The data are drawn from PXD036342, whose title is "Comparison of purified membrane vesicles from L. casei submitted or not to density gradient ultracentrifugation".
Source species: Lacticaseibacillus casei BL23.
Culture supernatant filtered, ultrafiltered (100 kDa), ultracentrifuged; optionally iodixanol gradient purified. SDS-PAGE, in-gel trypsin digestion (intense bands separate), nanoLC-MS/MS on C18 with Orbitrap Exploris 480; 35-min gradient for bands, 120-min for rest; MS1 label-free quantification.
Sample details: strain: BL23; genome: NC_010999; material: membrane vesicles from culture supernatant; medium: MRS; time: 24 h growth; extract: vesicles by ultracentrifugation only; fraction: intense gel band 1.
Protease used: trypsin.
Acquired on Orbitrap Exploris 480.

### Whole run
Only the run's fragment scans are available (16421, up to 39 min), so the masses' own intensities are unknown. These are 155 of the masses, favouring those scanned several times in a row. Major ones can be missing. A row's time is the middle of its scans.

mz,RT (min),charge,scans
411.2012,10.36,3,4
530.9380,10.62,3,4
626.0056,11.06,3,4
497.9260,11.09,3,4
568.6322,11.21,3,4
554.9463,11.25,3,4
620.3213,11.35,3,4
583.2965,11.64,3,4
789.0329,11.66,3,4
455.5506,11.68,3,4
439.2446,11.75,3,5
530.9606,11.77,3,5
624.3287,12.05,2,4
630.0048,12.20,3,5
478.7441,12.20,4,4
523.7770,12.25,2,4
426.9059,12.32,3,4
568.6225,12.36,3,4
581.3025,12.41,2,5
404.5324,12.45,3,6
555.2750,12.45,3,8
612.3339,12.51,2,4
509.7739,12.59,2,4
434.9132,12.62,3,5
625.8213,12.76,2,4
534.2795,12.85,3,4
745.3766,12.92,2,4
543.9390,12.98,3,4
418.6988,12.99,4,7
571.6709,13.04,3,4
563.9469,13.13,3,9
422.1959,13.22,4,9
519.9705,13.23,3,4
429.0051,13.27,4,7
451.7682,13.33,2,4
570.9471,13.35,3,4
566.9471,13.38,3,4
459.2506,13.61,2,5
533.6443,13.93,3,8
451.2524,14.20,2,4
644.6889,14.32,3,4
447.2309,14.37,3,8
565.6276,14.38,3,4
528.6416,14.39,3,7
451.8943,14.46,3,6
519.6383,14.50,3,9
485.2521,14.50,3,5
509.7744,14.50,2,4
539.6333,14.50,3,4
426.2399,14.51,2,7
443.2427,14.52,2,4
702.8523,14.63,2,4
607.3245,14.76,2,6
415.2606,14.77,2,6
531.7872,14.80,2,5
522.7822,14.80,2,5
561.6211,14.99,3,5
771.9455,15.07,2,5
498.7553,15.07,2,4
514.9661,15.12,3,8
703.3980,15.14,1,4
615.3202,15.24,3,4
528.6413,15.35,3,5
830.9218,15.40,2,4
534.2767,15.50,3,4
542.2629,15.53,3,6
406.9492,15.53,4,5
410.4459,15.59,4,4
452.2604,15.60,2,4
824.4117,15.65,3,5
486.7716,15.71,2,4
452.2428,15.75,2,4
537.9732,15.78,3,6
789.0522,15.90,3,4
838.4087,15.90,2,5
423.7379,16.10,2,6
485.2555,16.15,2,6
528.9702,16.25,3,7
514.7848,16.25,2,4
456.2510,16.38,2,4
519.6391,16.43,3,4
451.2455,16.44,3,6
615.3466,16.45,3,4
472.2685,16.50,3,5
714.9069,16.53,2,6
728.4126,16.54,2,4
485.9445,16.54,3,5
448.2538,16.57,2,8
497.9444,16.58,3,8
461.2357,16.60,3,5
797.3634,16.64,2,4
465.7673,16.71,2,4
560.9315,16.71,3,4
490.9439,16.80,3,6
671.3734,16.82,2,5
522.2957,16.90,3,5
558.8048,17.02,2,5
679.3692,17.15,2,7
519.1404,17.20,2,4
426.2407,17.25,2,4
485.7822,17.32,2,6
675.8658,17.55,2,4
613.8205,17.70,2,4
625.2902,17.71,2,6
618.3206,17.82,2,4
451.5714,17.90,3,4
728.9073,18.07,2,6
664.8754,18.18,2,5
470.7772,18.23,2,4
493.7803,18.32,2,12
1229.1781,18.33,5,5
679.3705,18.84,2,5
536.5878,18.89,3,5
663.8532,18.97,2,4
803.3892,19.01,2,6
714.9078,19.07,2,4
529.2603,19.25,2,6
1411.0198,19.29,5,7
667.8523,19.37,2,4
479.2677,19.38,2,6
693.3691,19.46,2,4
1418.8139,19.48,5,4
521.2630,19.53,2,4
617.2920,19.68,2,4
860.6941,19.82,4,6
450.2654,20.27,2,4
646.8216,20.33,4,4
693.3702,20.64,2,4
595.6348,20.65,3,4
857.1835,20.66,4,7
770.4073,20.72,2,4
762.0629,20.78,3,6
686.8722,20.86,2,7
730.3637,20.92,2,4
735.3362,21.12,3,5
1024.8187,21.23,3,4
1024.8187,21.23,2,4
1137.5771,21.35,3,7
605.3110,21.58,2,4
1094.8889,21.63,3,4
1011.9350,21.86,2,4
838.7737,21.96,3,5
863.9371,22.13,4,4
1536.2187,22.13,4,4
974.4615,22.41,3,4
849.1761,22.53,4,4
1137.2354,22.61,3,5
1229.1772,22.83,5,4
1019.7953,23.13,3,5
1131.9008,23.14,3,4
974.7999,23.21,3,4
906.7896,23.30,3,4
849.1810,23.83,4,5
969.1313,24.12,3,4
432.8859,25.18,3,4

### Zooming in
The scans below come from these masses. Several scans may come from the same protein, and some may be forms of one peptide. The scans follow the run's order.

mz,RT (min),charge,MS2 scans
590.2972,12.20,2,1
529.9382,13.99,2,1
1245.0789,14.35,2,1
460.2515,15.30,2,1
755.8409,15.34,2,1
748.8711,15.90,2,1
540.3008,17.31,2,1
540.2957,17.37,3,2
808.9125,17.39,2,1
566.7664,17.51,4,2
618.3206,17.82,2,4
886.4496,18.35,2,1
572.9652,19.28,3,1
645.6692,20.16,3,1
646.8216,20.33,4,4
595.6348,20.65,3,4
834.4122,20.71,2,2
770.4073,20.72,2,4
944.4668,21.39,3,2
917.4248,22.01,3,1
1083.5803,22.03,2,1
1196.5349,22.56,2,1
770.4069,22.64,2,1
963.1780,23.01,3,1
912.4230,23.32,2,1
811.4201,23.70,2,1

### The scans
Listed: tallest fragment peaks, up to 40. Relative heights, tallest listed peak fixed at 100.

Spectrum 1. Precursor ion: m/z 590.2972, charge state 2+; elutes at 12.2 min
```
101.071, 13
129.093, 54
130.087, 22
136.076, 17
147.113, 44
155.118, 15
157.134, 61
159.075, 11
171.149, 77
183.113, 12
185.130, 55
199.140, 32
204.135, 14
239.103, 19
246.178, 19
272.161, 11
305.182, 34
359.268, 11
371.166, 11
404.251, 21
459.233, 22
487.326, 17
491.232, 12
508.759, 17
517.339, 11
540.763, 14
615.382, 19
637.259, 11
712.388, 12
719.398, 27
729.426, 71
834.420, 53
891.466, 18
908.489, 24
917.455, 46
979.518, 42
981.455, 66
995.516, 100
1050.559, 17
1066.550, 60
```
Marked peaks:
mz,ion
147.113,y1
204.135,y2
305.182,y3
404.251,y4
517.339,y5
719.398,y7
834.420,y8
981.455,y9
491.232,y9++
540.763,y10++
130.087,y1-NH3
917.455,y9-CH4SO
459.233,y9-CH4SO++
171.149,a2
Shortlist:
1. VVM[+15.9949]DSDIVTGK (prob. 0.99)

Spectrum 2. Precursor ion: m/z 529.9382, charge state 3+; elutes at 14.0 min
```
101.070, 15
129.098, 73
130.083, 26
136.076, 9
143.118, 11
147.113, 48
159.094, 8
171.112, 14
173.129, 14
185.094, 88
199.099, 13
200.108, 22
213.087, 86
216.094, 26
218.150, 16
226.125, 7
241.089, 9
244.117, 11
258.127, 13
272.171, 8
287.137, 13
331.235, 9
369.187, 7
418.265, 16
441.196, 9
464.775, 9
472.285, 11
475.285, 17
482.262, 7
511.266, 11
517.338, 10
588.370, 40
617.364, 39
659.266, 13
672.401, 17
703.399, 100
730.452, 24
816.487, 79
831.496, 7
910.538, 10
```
Marked peaks:
mz,ion
147.113,y1
331.235,y3
617.364,y6
730.452,y7
831.496,y8
464.775,y9++
287.137,b3
659.266,b6
910.538,y9-H2O
101.070,Imm-Q
Shortlist:
1. TNAQEDPTINTAALK at M+1 (prob. 0.98)

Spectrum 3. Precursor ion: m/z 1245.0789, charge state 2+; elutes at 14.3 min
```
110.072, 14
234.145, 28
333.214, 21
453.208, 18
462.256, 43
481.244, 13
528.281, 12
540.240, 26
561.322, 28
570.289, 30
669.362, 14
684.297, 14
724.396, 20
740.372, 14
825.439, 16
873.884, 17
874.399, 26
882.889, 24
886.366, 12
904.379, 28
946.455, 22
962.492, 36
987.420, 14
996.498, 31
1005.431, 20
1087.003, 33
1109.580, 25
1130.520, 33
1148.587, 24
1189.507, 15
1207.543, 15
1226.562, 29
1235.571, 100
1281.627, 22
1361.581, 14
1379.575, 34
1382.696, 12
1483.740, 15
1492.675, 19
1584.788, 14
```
Marked peaks:
mz,ion
234.145,y2
333.214,y3
462.256,y4
561.322,y5
724.396,y6
825.439,y7
996.498,y9
1109.580,y10
1281.627,y12
1382.696,y13
1483.740,y14
1584.788,y15
946.455,y18++
1087.003,y21++
1130.520,y22++
453.208,b4
540.240,b5
684.297,b7
904.379,b9
1005.431,b10
1207.543,b12
1379.575,b14
1492.675,b15
882.889,b18++
886.366,b9-H2O
987.420,b10-H2O
1189.507,b12-H2O
1361.581,b14-H2O
873.884,b18-H2O++
1235.571,parent-H2O++
110.072,Imm-H
Shortlist:
1. EVSHSGSGYTTTGDIGNTYVEVSK at M+1 (prob. 0.99)

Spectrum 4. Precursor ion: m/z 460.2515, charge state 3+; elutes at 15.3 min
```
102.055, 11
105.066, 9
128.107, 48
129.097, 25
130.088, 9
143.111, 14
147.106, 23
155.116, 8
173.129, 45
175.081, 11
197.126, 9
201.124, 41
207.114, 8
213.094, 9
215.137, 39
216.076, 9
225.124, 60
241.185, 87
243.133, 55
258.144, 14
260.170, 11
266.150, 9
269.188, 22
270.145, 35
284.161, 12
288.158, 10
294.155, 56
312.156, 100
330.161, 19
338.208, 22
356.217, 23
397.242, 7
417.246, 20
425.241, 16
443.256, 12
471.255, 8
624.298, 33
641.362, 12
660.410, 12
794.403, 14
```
Marked peaks:
mz,ion
624.298,y5
794.403,y7
471.255,b5
641.362,b7
130.088,y1-NH3
284.161,b6-NH3++
Shortlist:
1. VKGDALGLSQDFK at M+1 (prob. 0.70)

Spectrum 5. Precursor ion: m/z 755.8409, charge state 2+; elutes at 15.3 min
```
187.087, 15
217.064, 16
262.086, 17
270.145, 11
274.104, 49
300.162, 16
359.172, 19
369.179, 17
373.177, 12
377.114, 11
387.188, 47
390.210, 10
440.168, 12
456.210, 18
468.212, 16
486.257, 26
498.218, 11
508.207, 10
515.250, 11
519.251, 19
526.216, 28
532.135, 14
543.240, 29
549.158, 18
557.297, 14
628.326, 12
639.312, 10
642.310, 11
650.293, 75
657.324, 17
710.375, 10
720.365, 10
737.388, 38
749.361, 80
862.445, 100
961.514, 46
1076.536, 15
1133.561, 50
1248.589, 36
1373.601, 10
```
Marked peaks:
mz,ion
390.210,y3
519.251,y4
650.293,y5
749.361,y6
862.445,y7
961.514,y8
1076.536,y9
1133.561,y10
1248.589,y11
262.086,b2
377.114,b3
549.158,b5
532.135,b5-NH3
Shortlist:
1. M[+15.9949]NDGDVLVMENTR at M+1 (prob. 0.99)

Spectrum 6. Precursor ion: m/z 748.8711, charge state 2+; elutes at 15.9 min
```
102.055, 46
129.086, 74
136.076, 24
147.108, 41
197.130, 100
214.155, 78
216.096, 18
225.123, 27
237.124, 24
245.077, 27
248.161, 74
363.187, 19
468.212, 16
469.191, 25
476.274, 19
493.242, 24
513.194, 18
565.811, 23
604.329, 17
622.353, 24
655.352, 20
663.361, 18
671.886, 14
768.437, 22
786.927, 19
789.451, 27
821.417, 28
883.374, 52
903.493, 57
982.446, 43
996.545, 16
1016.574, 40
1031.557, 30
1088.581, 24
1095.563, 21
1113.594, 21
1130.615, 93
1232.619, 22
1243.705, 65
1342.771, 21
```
Marked peaks:
mz,ion
493.242,y4
663.361,y6
821.417,y8
1031.557,y10
1088.581,y11
1232.619,y13
237.124,a2
136.076,Imm-Y
Shortlist:
1. YTGSGPLASGITMNK (prob. 0.85)

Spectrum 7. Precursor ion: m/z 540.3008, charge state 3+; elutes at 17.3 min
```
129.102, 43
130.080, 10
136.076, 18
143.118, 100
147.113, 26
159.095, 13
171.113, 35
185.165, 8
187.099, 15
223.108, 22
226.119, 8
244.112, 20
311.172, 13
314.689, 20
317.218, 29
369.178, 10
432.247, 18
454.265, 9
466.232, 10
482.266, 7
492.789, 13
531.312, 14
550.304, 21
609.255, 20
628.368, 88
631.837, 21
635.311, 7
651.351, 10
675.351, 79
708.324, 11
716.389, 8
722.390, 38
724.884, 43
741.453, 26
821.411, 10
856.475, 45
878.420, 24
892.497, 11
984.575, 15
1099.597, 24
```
Marked peaks:
mz,ion
147.113,y1
317.218,y3
432.247,y4
531.312,y5
628.368,y6
314.689,y6++
741.453,y7
856.475,y8
984.575,y9
492.789,y9++
1099.597,y10
550.304,y10++
631.837,y11++
675.351,y12++
724.884,y13++
171.113,b2
635.311,b6
878.420,b8
129.102,y1-H2O
143.118,a2
369.178,int PVDG
454.265,int KN[+0.9840]LP
136.076,Imm-Y
Shortlist:
1. GLVSYDKN[+0.9840]LPVDGLK (prob. 0.90)

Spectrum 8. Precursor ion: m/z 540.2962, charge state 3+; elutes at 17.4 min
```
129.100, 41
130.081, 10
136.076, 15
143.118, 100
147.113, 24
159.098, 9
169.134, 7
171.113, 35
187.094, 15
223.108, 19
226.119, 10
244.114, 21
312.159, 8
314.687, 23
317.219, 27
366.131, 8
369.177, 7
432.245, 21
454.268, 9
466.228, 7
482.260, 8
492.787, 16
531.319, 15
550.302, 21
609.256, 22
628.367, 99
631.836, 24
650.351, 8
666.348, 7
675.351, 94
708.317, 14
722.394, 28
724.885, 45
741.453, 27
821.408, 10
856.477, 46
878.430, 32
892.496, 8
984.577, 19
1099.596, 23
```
The same precursor as scan 7 and at about the same time. Shared peaks include scan 7's y8, y9, y9++, y10, y10++, y11++, y12++ and y13++.
Marked peaks:
mz,ion
147.113,y1
317.219,y3
432.245,y4
531.319,y5
628.367,y6
314.687,y6++
741.453,y7
856.477,y8
984.577,y9
492.787,y9++
1099.596,y10
550.302,y10++
631.836,y11++
675.351,y12++
724.885,y13++
171.113,b2
878.430,b8
666.348,y12-H2O++
143.118,a2
366.131,int SYD
369.177,int PVDG
454.268,int KN[+0.9840]LP
482.260,int PVDGL
136.076,Imm-Y
Shortlist:
1. GLVSYDKN[+0.9840]LPVDGLK (prob. 0.99)

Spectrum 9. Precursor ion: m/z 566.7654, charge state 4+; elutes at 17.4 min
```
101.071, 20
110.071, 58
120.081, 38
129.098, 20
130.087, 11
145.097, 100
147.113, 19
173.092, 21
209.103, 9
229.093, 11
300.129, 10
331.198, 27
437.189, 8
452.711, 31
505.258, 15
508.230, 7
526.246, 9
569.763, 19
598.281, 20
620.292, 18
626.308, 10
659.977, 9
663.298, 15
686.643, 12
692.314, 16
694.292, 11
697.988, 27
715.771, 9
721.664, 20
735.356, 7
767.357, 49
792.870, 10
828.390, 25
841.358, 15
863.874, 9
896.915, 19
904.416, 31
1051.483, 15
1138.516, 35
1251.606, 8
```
Marked peaks:
mz,ion
147.113,y1
331.198,y3
505.258,y5
620.292,y6
767.357,y7
904.416,y8
452.711,y8++
1051.483,y9
526.246,y9++
1138.516,y10
569.763,y10++
1251.606,y11
626.308,y11++
735.356,y13++
792.870,y14++
828.390,y15++
896.915,y16++
598.281,y16+++
659.977,y18+++
697.988,y19+++
721.664,y20+++
173.092,b2
130.087,y1-NH3
145.097,a2
209.103,int AH
229.093,int NN
300.129,int ANN
437.189,int NNAH
110.071,Imm-H
120.081,Imm-F
Shortlist:
1. TANNAHADAFISFHFDSSPSK (prob. 0.99)

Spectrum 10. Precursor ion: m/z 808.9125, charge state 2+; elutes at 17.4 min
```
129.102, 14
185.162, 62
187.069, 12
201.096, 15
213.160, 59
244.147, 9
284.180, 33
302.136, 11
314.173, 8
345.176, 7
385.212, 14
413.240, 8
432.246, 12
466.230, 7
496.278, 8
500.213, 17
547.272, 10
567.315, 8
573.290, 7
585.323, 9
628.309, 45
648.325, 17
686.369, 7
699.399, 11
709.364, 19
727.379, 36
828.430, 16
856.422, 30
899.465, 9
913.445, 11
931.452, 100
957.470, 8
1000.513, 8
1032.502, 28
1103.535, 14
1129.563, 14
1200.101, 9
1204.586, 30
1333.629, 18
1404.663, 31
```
Marked peaks:
mz,ion
432.246,y4
547.272,y5
648.325,y6
931.452,y8
466.230,y8++
1032.502,y9
1103.535,y10
1204.586,y11
1333.629,y12
1404.663,y13
213.160,b2
413.240,b4
585.323,b6
686.369,b7
187.069,y2-H2O
913.445,y8-H2O
496.278,b5-H2O
567.315,b6-H2O
302.136,int AET
314.173,int LAE
345.176,int TN[+0.9840]K
500.213,int PWTN[+0.9840]
628.309,int PWTN[+0.9840]K
727.379,int PWTN[+0.9840]KV
Shortlist:
1. VLAETATPWTN[+0.9840]KVEG (prob. 0.99)

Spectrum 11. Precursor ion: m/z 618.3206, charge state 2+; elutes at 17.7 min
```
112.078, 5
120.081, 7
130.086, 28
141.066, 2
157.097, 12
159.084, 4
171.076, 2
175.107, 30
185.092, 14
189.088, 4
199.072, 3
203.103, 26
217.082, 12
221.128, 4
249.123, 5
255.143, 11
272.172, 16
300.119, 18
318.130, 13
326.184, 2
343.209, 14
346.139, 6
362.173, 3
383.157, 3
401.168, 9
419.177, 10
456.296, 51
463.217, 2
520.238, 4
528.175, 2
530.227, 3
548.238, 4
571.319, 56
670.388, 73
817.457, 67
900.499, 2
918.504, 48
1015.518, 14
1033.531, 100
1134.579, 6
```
Marked peaks:
mz,ion
272.172,y2
343.209,y3
456.296,y4
571.319,y5
670.388,y6
817.457,y7
918.504,y8
1033.531,y9
1134.579,y10
203.103,b2
318.130,b3
419.177,b4
255.143,y2-NH3
326.184,y3-NH3
900.499,y8-H2O
1015.518,y9-H2O
185.092,b2-H2O
300.119,b3-H2O
401.168,b4-H2O
548.238,b5-H2O
175.107,a2
189.088,int TD-CO
199.072,int TD-H2O
217.082,int TD
221.128,int TF-CO
249.123,int TF
362.173,int FVD
463.217,int DTFV
120.081,Imm-F
Shortlist:
1. TTDTFVDLAPR (prob. 0.99)

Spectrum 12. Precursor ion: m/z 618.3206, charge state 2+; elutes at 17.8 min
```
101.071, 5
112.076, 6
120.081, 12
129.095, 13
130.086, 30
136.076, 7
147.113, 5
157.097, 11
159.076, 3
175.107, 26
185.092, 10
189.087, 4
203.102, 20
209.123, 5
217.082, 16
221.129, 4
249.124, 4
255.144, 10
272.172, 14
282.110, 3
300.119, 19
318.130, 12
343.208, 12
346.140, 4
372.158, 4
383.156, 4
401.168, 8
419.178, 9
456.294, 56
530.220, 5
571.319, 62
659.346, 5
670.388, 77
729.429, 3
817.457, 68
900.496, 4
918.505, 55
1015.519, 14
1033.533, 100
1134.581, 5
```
The same precursor as scan 11 and at about the same time. Recurring here: that scan's y3, y4, y5, y6, y7, y8, y9 and y10.
Marked peaks:
mz,ion
272.172,y2
343.208,y3
456.294,y4
571.319,y5
670.388,y6
817.457,y7
918.505,y8
1033.533,y9
1134.581,y10
203.102,b2
318.130,b3
419.178,b4
255.144,y2-NH3
900.496,y8-H2O
1015.519,y9-H2O
185.092,b2-H2O
300.119,b3-H2O
401.168,b4-H2O
175.107,a2
189.087,int TD-CO
217.082,int TD
221.129,int TF-CO
249.124,int TF
120.081,Imm-F
Shortlist:
1. TTDTFVDLAPR (prob. 0.99)

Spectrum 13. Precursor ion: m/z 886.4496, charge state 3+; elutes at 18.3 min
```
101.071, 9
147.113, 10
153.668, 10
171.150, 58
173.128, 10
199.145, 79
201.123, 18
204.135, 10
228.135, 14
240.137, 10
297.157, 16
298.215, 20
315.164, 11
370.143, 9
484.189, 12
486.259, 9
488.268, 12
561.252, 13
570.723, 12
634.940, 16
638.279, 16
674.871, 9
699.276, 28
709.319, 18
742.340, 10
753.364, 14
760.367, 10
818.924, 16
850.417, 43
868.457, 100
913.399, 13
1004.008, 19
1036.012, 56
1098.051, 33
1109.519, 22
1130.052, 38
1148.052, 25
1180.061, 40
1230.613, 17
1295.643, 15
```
Marked peaks:
mz,ion
147.113,y1
204.135,y2
638.279,y6
709.319,y7
1109.519,y11
850.417,y17++
1036.012,y21++
1130.052,y23++
199.145,b2
298.215,b3
1004.008,y21-CH4SO++
1098.051,y23-CH4SO++
171.150,a2
173.128,int VT-CO
201.123,int VT
Shortlist:
1. VVVTGMGTVNPLGHSVAETVATM[+15.9949]DAGK (prob. 0.90)

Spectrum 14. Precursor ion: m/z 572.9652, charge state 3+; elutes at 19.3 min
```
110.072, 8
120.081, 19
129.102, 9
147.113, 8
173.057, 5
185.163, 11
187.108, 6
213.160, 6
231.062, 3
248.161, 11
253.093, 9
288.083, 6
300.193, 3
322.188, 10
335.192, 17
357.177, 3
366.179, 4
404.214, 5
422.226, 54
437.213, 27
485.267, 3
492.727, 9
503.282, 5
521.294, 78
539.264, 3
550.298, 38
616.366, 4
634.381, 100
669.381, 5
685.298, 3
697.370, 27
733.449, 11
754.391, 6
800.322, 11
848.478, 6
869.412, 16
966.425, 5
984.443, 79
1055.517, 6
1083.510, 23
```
Marked peaks:
mz,ion
147.113,y1
248.161,y2
335.192,y3
422.226,y4
521.294,y5
634.381,y6
733.449,y7
848.478,y8
322.188,b3
437.213,b4
550.298,b5
697.370,b6
754.391,b7
869.412,b8
984.443,b9
492.727,b9++
1083.510,b10
129.102,y1-H2O
404.214,y4-H2O
503.282,y5-H2O
616.366,y6-H2O
966.425,b9-H2O
1055.517,a10
173.057,int GD
187.108,int VS
213.160,int VL
231.062,int DN[+0.9840]
253.093,int HD
288.083,int GDN[+0.9840]
300.193,int LVS
366.179,int IHD
110.072,Imm-H
120.081,Imm-F
Shortlist:
1. AIHDLFGDN[+0.9840]VLVSSTK (prob. 0.99)

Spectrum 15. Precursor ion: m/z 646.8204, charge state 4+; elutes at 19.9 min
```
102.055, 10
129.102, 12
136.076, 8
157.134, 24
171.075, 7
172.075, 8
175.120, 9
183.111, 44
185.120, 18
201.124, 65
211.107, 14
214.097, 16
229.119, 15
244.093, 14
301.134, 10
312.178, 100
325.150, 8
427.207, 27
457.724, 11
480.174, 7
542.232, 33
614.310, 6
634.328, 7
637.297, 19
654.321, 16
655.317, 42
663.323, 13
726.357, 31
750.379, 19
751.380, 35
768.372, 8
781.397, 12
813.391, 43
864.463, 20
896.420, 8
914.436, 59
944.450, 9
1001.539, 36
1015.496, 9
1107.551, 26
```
Marked peaks:
mz,ion
175.120,y1
312.178,y2
427.207,y3
542.232,y4
655.317,y5
726.357,y6
813.391,y7
914.436,y8
457.724,y8++
229.119,b2
896.420,y8-H2O
211.107,b2-H2O
325.150,b3-H2O
102.055,a1
201.124,a2
244.093,int DQ
Shortlist:
1. EVNGDQIDADKLATTVTSALDN[+0.9840]HR (prob. 0.90)

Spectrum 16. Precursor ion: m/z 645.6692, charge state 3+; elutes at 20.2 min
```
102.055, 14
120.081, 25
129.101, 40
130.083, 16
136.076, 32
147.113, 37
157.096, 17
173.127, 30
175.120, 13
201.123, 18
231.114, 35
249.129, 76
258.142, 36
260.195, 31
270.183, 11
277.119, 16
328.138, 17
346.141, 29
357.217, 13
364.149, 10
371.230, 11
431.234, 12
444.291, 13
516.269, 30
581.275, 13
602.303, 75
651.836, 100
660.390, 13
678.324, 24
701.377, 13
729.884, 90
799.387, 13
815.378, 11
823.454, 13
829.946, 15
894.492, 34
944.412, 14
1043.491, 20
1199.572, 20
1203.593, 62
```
Marked peaks:
mz,ion
147.113,y1
260.195,y2
660.390,y6
823.454,y7
894.492,y8
1203.593,y11
602.303,y11++
651.836,y12++
701.377,y13++
729.884,y14++
829.946,y16++
277.119,b2
364.149,b3
129.101,y1-H2O
371.230,y3-H2O
346.141,b3-H2O
102.055,a1
157.096,int GV
173.127,int SL-CO
201.123,int SL
258.142,int SLG
270.183,int LGV
120.081,Imm-F
136.076,Imm-Y
Shortlist:
1. EFSLGVVN[+0.9840]GHAYSAIEIK (prob. 0.95)

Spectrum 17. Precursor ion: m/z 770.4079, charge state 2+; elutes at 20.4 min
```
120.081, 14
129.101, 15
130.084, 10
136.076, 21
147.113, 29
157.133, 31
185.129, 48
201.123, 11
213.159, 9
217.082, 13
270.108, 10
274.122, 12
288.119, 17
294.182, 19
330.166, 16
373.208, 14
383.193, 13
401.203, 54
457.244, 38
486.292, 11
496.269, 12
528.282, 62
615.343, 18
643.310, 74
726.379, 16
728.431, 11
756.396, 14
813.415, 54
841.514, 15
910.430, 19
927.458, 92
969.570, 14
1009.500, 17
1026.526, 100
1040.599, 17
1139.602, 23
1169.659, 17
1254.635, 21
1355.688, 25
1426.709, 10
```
Marked peaks:
mz,ion
147.113,y1
294.182,y2
457.244,y3
528.282,y4
643.310,y5
756.396,y6
813.415,y7
927.458,y8
1026.526,y9
1139.602,y10
1254.635,y11
1355.688,y12
1426.709,y13
185.129,b2
401.203,b4
129.101,y1-H2O
130.084,y1-NH3
910.430,y8-NH3
1009.500,y9-NH3
383.193,b4-H2O
157.133,a2
373.208,a4
213.159,int IV
217.082,int TD
270.108,int ATD-H2O
288.119,int ATD
330.166,int TDI
120.081,Imm-F
136.076,Imm-Y
Shortlist:
1. IATDIVNGLN[+0.9840]AYFK (prob. 0.99)

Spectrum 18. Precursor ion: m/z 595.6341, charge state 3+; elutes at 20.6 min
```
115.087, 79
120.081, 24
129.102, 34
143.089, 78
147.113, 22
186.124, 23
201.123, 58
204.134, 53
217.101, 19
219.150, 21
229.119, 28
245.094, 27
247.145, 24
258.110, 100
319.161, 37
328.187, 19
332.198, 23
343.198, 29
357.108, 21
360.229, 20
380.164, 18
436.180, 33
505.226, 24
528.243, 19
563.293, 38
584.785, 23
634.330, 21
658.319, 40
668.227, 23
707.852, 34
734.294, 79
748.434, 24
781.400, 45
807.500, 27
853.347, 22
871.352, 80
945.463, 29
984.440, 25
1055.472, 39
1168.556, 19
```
Marked peaks:
mz,ion
147.113,y1
204.134,y2
319.161,y3
505.226,y5
734.294,y8
871.352,y9
436.180,y9++
984.440,y10
1055.472,y11
528.243,y11++
1168.556,y12
584.785,y12++
658.319,y13++
707.852,y14++
258.110,b3
129.102,y1-H2O
186.124,y2-H2O
853.347,y9-H2O
115.087,a2
201.123,int DI-CO
219.150,int VF-CO
229.119,int DI
247.145,int VF
328.187,int DIV
332.198,int FLA
360.229,int IVF
120.081,Imm-F
Shortlist:
1. AADIVFLALHGGDGEN[+0.9840]GK (prob. 0.99)

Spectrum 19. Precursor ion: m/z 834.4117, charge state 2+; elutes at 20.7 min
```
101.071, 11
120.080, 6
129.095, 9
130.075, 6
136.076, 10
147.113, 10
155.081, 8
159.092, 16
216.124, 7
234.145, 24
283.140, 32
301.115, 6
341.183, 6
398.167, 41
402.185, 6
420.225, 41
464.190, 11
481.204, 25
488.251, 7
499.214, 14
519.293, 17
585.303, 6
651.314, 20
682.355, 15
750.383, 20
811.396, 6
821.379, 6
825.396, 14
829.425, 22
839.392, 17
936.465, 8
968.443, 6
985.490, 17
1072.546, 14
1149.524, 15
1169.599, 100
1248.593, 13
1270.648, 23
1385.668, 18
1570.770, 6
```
Marked peaks:
mz,ion
147.113,y1
234.145,y2
420.225,y3
519.293,y4
682.355,y5
829.425,y6
1072.546,y9
1169.599,y10
585.303,y10++
1270.648,y11
1385.668,y12
155.081,b2
283.140,b3
398.167,b4
499.214,b5
839.392,b9
1149.524,b11
1248.593,b12
481.204,b5-H2O
821.379,b9-H2O
968.443,b10-H2O
811.396,a9
825.396,parent-H2O++
301.115,int GQD
341.183,int PSGV
488.251,int PSGVF
651.314,int PSGVFY
101.071,Imm-Q
120.080,Imm-F
136.076,Imm-Y
159.092,Imm-W
Shortlist:
1. PGQDTPSGVFYVWSK (prob. 0.99)

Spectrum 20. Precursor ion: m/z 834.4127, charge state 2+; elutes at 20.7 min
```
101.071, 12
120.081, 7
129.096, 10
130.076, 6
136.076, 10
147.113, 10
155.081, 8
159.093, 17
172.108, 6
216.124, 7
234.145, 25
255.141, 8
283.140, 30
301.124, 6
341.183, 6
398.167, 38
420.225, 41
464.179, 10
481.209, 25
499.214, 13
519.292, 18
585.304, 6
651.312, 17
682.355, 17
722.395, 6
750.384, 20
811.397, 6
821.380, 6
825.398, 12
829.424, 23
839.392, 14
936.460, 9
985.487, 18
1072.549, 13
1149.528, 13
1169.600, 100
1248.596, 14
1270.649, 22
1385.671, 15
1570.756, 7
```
Same precursor as scan 19 and at about the same time. The peaks in common include scan 19's y4, y5, y6, y9, y10, y10++, y11 and y12.
Marked peaks:
mz,ion
147.113,y1
234.145,y2
420.225,y3
519.292,y4
682.355,y5
829.424,y6
1072.549,y9
1169.600,y10
585.304,y10++
1270.649,y11
1385.671,y12
1570.756,y14
155.081,b2
283.140,b3
398.167,b4
499.214,b5
839.392,b9
1149.528,b11
1248.596,b12
481.209,b5-H2O
821.380,b9-H2O
811.397,a9
825.398,parent-H2O++
341.183,int PSGV
651.312,int PSGVFY
101.071,Imm-Q
120.081,Imm-F
136.076,Imm-Y
159.093,Imm-W
Shortlist:
1. PGQDTPSGVFYVWSK (prob. 0.99)

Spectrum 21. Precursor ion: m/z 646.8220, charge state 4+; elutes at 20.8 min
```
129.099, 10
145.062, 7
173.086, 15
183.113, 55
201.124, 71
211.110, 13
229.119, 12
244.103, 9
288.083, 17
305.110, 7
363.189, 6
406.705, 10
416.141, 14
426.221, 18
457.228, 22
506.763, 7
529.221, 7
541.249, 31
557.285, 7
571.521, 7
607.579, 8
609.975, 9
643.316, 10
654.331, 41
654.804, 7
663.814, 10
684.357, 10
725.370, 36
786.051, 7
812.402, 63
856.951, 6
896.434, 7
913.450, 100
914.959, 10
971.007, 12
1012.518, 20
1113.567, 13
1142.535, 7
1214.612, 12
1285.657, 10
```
Marked peaks:
mz,ion
426.221,y3
541.249,y4
654.331,y5
725.370,y6
363.189,y6++
812.402,y7
406.705,y7++
913.450,y8
457.228,y8++
1012.518,y9
506.763,y9++
1113.567,y10
557.285,y10++
1214.612,y11
1285.657,y12
856.951,y16++
609.975,y17+++
971.007,y18++
229.119,b2
211.110,b2-H2O
201.124,a2
Shortlist:
1. EVNGDQIDADKLATTVTSALDNHR at M+1 (prob. 0.70)
2. EVN[+0.9840]GDQIDADKLATTVTSALDNHR (prob. 0.25)
Deamidation and a 13C precursor both add about 1 Da.

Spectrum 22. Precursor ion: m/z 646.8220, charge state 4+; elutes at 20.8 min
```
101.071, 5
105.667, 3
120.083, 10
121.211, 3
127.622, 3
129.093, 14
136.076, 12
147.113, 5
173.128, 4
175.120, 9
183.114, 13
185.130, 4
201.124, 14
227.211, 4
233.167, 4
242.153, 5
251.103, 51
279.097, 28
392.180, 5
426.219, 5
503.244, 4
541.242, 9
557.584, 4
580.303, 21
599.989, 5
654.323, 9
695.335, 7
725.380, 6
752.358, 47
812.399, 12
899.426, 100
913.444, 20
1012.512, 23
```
Marked peaks:
mz,ion
175.120,y1
426.219,y3
541.242,y4
654.323,y5
725.380,y6
812.399,y7
913.444,y8
1012.512,y9
201.124,a2
101.071,Imm-Q
Shortlist:
1. EVNGDQIDADKLATTVTSALDNHR at M+1 (prob. 0.60)
2. EVN[+0.9840]GDQIDADKLATTVTSALDNHR (prob. 0.25)
Deamidation and a 13C precursor both add about 1 Da.

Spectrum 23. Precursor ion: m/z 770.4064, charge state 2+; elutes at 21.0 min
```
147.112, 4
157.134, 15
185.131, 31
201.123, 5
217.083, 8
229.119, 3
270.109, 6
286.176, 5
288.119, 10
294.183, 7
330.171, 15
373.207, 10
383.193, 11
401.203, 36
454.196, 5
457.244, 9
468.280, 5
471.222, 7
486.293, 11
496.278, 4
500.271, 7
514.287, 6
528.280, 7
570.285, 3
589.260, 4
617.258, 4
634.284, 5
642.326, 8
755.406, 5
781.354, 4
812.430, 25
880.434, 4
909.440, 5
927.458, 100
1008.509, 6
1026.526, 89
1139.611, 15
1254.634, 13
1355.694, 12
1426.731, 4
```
Same precursor as scan 17. A modification may sit on another residue here, which would move the fragments between the two sites. The peaks in common include scan 17's y3, y4, y8, y9, y10, y11, y12 and y13.
Marked peaks:
mz,ion
147.112,y1
294.183,y2
457.244,y3
528.280,y4
642.326,y5
755.406,y6
812.430,y7
927.458,y8
1026.526,y9
1139.611,y10
1254.634,y11
1355.694,y12
1426.731,y13
185.131,b2
286.176,b3
401.203,b4
514.287,b5
383.193,b4-H2O
496.278,b5-H2O
157.134,a2
373.207,a4
486.293,a5
201.123,int DI-CO
217.083,int TD
229.119,int DI
270.109,int ATD-H2O
288.119,int ATD
Shortlist:
1. IATDIVN[+0.9840]GLNAYFK (prob. 0.99)

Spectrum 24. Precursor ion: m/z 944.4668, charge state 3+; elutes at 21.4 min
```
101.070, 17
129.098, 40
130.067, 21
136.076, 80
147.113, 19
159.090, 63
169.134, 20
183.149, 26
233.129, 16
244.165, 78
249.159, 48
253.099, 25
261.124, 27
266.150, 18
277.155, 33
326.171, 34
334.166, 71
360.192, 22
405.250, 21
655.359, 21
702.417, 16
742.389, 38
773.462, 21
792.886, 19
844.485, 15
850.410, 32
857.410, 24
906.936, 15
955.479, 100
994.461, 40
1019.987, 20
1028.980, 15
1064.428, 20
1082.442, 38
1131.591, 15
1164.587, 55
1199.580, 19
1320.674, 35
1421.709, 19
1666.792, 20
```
Marked peaks:
mz,ion
147.113,y1
244.165,y2
655.359,y5
742.389,y6
857.410,y7
994.461,y8
1164.587,y10
1320.674,y12
1421.709,y13
792.886,y14++
850.410,y15++
906.936,y16++
955.479,y17++
326.171,int PID
101.070,Imm-Q
136.076,Imm-Y
159.090,Imm-W
Shortlist:
1. ASPVSYWMPIDYTGVGLHDSPWQPK (prob. 0.90)

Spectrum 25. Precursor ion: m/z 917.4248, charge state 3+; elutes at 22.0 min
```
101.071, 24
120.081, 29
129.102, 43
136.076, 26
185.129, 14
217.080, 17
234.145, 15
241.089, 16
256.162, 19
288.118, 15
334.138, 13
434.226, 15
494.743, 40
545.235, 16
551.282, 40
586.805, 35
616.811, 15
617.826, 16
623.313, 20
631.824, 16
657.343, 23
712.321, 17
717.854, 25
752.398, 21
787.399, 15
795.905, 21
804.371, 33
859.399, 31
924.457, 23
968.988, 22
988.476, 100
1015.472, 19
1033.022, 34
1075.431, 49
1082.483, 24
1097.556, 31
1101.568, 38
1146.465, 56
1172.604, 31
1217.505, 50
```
Marked peaks:
mz,ion
234.145,y2
434.226,y4
712.321,y6
1075.431,y9
1146.465,y10
1217.505,y11
988.476,b10
494.743,b10++
1101.568,b11
551.282,b11++
1172.604,b12
586.805,b12++
717.854,b14++
129.102,y1-H2O
101.071,a2
185.129,int IA
288.118,int ASE
120.081,Imm-F
136.076,Imm-Y
Shortlist:
1. AGYKPGDDIALAFDVAASEM[+15.9949]YDAESK (prob. 0.60)
2. AGYKPGDDIALAFDVAASEM[+15.9949]YDADTK (prob. 0.30)
More than one sequence is compatible with the scan.

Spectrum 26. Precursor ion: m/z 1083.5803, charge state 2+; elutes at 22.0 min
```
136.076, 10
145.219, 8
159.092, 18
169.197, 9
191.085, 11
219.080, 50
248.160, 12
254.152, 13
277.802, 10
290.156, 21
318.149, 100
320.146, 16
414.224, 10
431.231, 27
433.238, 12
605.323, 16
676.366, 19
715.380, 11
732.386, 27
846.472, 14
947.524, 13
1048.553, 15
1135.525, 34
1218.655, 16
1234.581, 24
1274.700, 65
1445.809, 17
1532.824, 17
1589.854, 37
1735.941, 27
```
Marked peaks:
mz,ion
248.160,y2
732.386,y6
1274.700,y12
1735.941,y17
219.080,b2
318.149,b3
431.231,b4
254.152,b3-CH4SO
715.380,b8-CH4SO
191.085,a2
290.156,a3
Shortlist:
1. M[+15.9949]AVIFGSGIGGLTTIQEQVTK (prob. 0.90)

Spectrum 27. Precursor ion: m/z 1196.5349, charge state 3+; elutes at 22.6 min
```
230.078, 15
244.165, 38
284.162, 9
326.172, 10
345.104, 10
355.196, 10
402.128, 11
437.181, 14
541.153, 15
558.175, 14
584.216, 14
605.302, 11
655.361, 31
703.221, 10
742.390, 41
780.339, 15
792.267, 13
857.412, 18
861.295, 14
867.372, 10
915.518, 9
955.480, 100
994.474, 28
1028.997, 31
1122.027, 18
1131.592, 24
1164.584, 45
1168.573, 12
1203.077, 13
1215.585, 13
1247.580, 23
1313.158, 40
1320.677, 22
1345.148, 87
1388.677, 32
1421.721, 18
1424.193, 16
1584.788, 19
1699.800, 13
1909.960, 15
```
Marked peaks:
mz,ion
244.165,y2
655.361,y5
742.390,y6
857.412,y7
994.474,y8
1164.584,y10
1320.677,y12
1421.721,y13
1584.788,y14
1699.800,y15
1909.960,y17
955.480,y17++
1028.997,y18++
1122.027,y19++
1345.148,y23++
1388.677,y24++
1424.193,y25++
230.078,b2
345.104,b3
402.128,b4
355.196,y3-NH3
558.175,b6-H2O
284.162,int SPV
326.172,int PID
437.181,int SYW
584.216,int SYWM[+15.9949]
780.339,int PVSYWM[+15.9949]
Shortlist:
1. NDDGSSYASPVSYWM[+15.9949]PIDYTGVGLHDSPWQPK at M+2 (prob. 0.98)

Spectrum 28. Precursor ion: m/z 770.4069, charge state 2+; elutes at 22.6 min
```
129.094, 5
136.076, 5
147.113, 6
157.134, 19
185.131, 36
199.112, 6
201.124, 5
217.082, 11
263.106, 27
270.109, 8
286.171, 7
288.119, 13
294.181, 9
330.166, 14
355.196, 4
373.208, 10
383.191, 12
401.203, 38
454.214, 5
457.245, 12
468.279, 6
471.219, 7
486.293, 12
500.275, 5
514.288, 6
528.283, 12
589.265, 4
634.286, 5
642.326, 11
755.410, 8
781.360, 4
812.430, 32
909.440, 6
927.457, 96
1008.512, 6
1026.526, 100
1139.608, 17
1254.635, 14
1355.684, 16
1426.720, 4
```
The same precursor as scan 23, but 2 min later. Recurring here: scan 23's y6, y7, y8, y9, y10, y11, y12 and y13.
Marked peaks:
mz,ion
147.113,y1
294.181,y2
457.245,y3
528.283,y4
642.326,y5
755.410,y6
812.430,y7
927.457,y8
1026.526,y9
1139.608,y10
1254.635,y11
1355.684,y12
1426.720,y13
185.131,b2
401.203,b4
514.288,b5
383.191,b4-H2O
157.134,a2
373.208,a4
486.293,a5
217.082,int TD
270.109,int ATD-H2O
288.119,int ATD
330.166,int TDI
136.076,Imm-Y
Shortlist:
1. IATDIVN[+0.9840]GLNAYFK (prob. 0.99)

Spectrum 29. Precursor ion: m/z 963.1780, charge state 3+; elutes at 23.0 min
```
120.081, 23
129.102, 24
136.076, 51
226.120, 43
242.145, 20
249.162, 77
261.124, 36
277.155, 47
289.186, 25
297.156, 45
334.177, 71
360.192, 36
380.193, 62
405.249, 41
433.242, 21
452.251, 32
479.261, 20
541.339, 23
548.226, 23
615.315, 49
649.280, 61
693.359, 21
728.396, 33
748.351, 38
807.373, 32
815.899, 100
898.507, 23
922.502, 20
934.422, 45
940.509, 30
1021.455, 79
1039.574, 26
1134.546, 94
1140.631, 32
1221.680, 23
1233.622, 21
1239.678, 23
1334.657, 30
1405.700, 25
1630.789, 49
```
Marked peaks:
mz,ion
548.226,y5
649.280,y6
748.351,y7
934.422,y8
1021.455,y9
1134.546,y10
1233.622,y11
1334.657,y12
1405.700,y13
1630.789,y15
815.899,y15++
541.339,b5
129.102,y1-H2O
940.509,b9-H2O
1039.574,b10-H2O
1140.631,b11-H2O
1239.678,b12-H2O
226.120,int PQ
297.156,int PQA
Shortlist:
1. VSLQIQSTTVTVPQATVLSWVTNDN[+0.9840]GK (prob. 0.75)
2. VSLQIQSTTVTVPQATVLSWVTN[+0.9840]DNGK (prob. 0.10)
The doubt is over which residue is modified.

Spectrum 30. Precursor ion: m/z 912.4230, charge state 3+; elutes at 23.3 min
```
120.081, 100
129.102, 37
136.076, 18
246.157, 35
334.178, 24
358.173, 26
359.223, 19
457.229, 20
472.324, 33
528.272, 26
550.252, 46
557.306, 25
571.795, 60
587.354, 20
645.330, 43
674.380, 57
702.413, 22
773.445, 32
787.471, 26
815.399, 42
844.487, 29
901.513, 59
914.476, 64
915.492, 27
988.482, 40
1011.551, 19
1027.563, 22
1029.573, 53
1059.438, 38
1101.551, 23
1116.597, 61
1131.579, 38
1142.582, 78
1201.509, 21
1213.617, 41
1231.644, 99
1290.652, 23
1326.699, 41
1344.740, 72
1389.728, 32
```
Marked peaks:
mz,ion
1059.438,y9
1201.509,y11
988.482,b10
1101.551,b11
129.102,y1-H2O
120.081,Imm-F
136.076,Imm-Y
Shortlist:
1. AGYKPGDDIALAFDVAASEMYDADTK at M+1 (prob. 0.30)
2. AGYKPGDDIALAFDVAASEMYDAESK at M+1 (prob. 0.30)
More than one sequence is compatible with the scan.

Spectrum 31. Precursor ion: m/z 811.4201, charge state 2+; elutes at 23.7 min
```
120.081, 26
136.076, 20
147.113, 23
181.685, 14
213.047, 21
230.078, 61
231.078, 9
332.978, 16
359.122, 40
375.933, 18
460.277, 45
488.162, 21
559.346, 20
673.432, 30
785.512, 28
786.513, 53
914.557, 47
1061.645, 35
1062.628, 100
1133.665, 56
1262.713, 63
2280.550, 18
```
Marked peaks:
mz,ion
147.113,y1
460.277,y4
559.346,y5
785.512,y7
914.557,y8
230.078,b2
359.122,b3
488.162,b4
213.047,b2-NH3
120.081,Imm-F
786.513,y7 isotope
Shortlist:
1. DNEEAFELLVEAIK at M+2 (prob. 0.99)

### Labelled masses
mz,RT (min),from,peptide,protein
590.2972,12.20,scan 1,VVM[+15.9949]DSDIVTGK,"L,D-TPase catalytic domain-containing protein (B5QT79)"
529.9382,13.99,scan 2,TNAQEDPTINTAALK at M+1,"L,D-TPase catalytic domain-containing protein (B5QT79)"
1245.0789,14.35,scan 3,EVSHSGSGYTTTGDIGNTYVEVSK at M+1,"L,D-TPase catalytic domain-containing protein (B5QT79)"
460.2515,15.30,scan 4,VKGDALGLSQDFK at M+1 (uncertain),"L,D-TPase catalytic domain-containing protein (B5QT79), if the peptide is right"
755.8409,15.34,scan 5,M[+15.9949]NDGDVLVMENTR at M+1,pgk
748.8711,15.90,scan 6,YTGSGPLASGITMNK,ddl
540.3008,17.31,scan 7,GLVSYDKN[+0.9840]LPVDGLK,serine-type D-Ala-D-Ala carboxypeptidase (A0AAN1C613)
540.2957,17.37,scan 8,GLVSYDKN[+0.9840]LPVDGLK,serine-type D-Ala-D-Ala carboxypeptidase (A0AAN1C613)
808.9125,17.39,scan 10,VLAETATPWTN[+0.9840]KVEG,lacD
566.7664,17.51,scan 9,TANNAHADAFISFHFDSSPSK,N-acetylmuramoyl-L-alanine amidase (A0AAN1C8C7)
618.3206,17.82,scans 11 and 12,TTDTFVDLAPR,N-acetylmuramoyl-L-alanine amidase (A0AAN1C8C7)
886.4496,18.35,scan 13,VVVTGMGTVNPLGHSVAETVATM[+15.9949]DAGK,fabF
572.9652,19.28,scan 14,AIHDLFGDN[+0.9840]VLVSSTK,fabF
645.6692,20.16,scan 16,EFSLGVVN[+0.9840]GHAYSAIEIK,ddl
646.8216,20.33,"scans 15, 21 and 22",EVNGDQIDADKLATTVTSALDN[+0.9840]HR,"L,D-TPase catalytic domain-containing protein (B5QT79)"
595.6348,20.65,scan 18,AADIVFLALHGGDGEN[+0.9840]GK,ddl
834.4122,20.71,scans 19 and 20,PGQDTPSGVFYVWSK,"L,D-TPase catalytic domain-containing protein (B5QT79)"
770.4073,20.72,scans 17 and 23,IATDIVN[+0.9840]GLNAYFK,N-acetylmuramoyl-L-alanine amidase (A0AAN1C8C7)
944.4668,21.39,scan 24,ASPVSYWMPIDYTGVGLHDSPWQPK,"L,D-TPase catalytic domain-containing protein (B5QT79)"
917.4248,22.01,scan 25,AGYKPGDDIALAFDVAASEM[+15.9949]YDAESK (uncertain),"eno, if the peptide is right"
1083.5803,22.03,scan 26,M[+15.9949]AVIFGSGIGGLTTIQEQVTK,fabF
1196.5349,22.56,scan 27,NDDGSSYASPVSYWM[+15.9949]PIDYTGVGLHDSPWQPK at M+2,"L,D-TPase catalytic domain-containing protein (B5QT79)"
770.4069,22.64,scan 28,IATDIVN[+0.9840]GLNAYFK,N-acetylmuramoyl-L-alanine amidase (A0AAN1C8C7)
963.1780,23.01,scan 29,VSLQIQSTTVTVPQATVLSWVTNDN[+0.9840]GK (site uncertain),"L,D-TPase catalytic domain-containing protein (B5QT79)"
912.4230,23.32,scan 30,AGYKPGDDIALAFDVAASEMYDADTK at M+1 (only a guess),-
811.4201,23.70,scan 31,DNEEAFELLVEAIK at M+2,eno

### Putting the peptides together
- Scans 1, 2, 3, 15, 19, 20, 21, 22, 24, 27 and 29: 8 peptides of L,D-TPase catalytic domain-containing protein (B5QT79). These scans cover residues 114-128, 162-185, 221-247, 316-339, 352-377 and 387-418 of its 456 residues. Scan 4 may belong here too.
- Scans 6, 16 and 18: 3 peptides of D-alanine--D-alanine ligase (ddl, B3W7C1). These scans cover residues 98-115, 127-141 and 223-240 of its 357 residues.
- Scans 9, 11, 12, 17, 23 and 28: 3 peptides of N-acetylmuramoyl-L-alanine amidase (BGL52_07445, A0AAN1C8C7). These scans cover residues 311-321, 324-344 and 422-435 of its 440 residues.
- Scans 13, 14 and 26: 3 peptides of 3-oxoacyl-[acyl-carrier-protein] synthase 2 (fabF, A0AAN1EZM5). These scans cover residues 4-30, 99-119 and 315-330 of its 406 residues.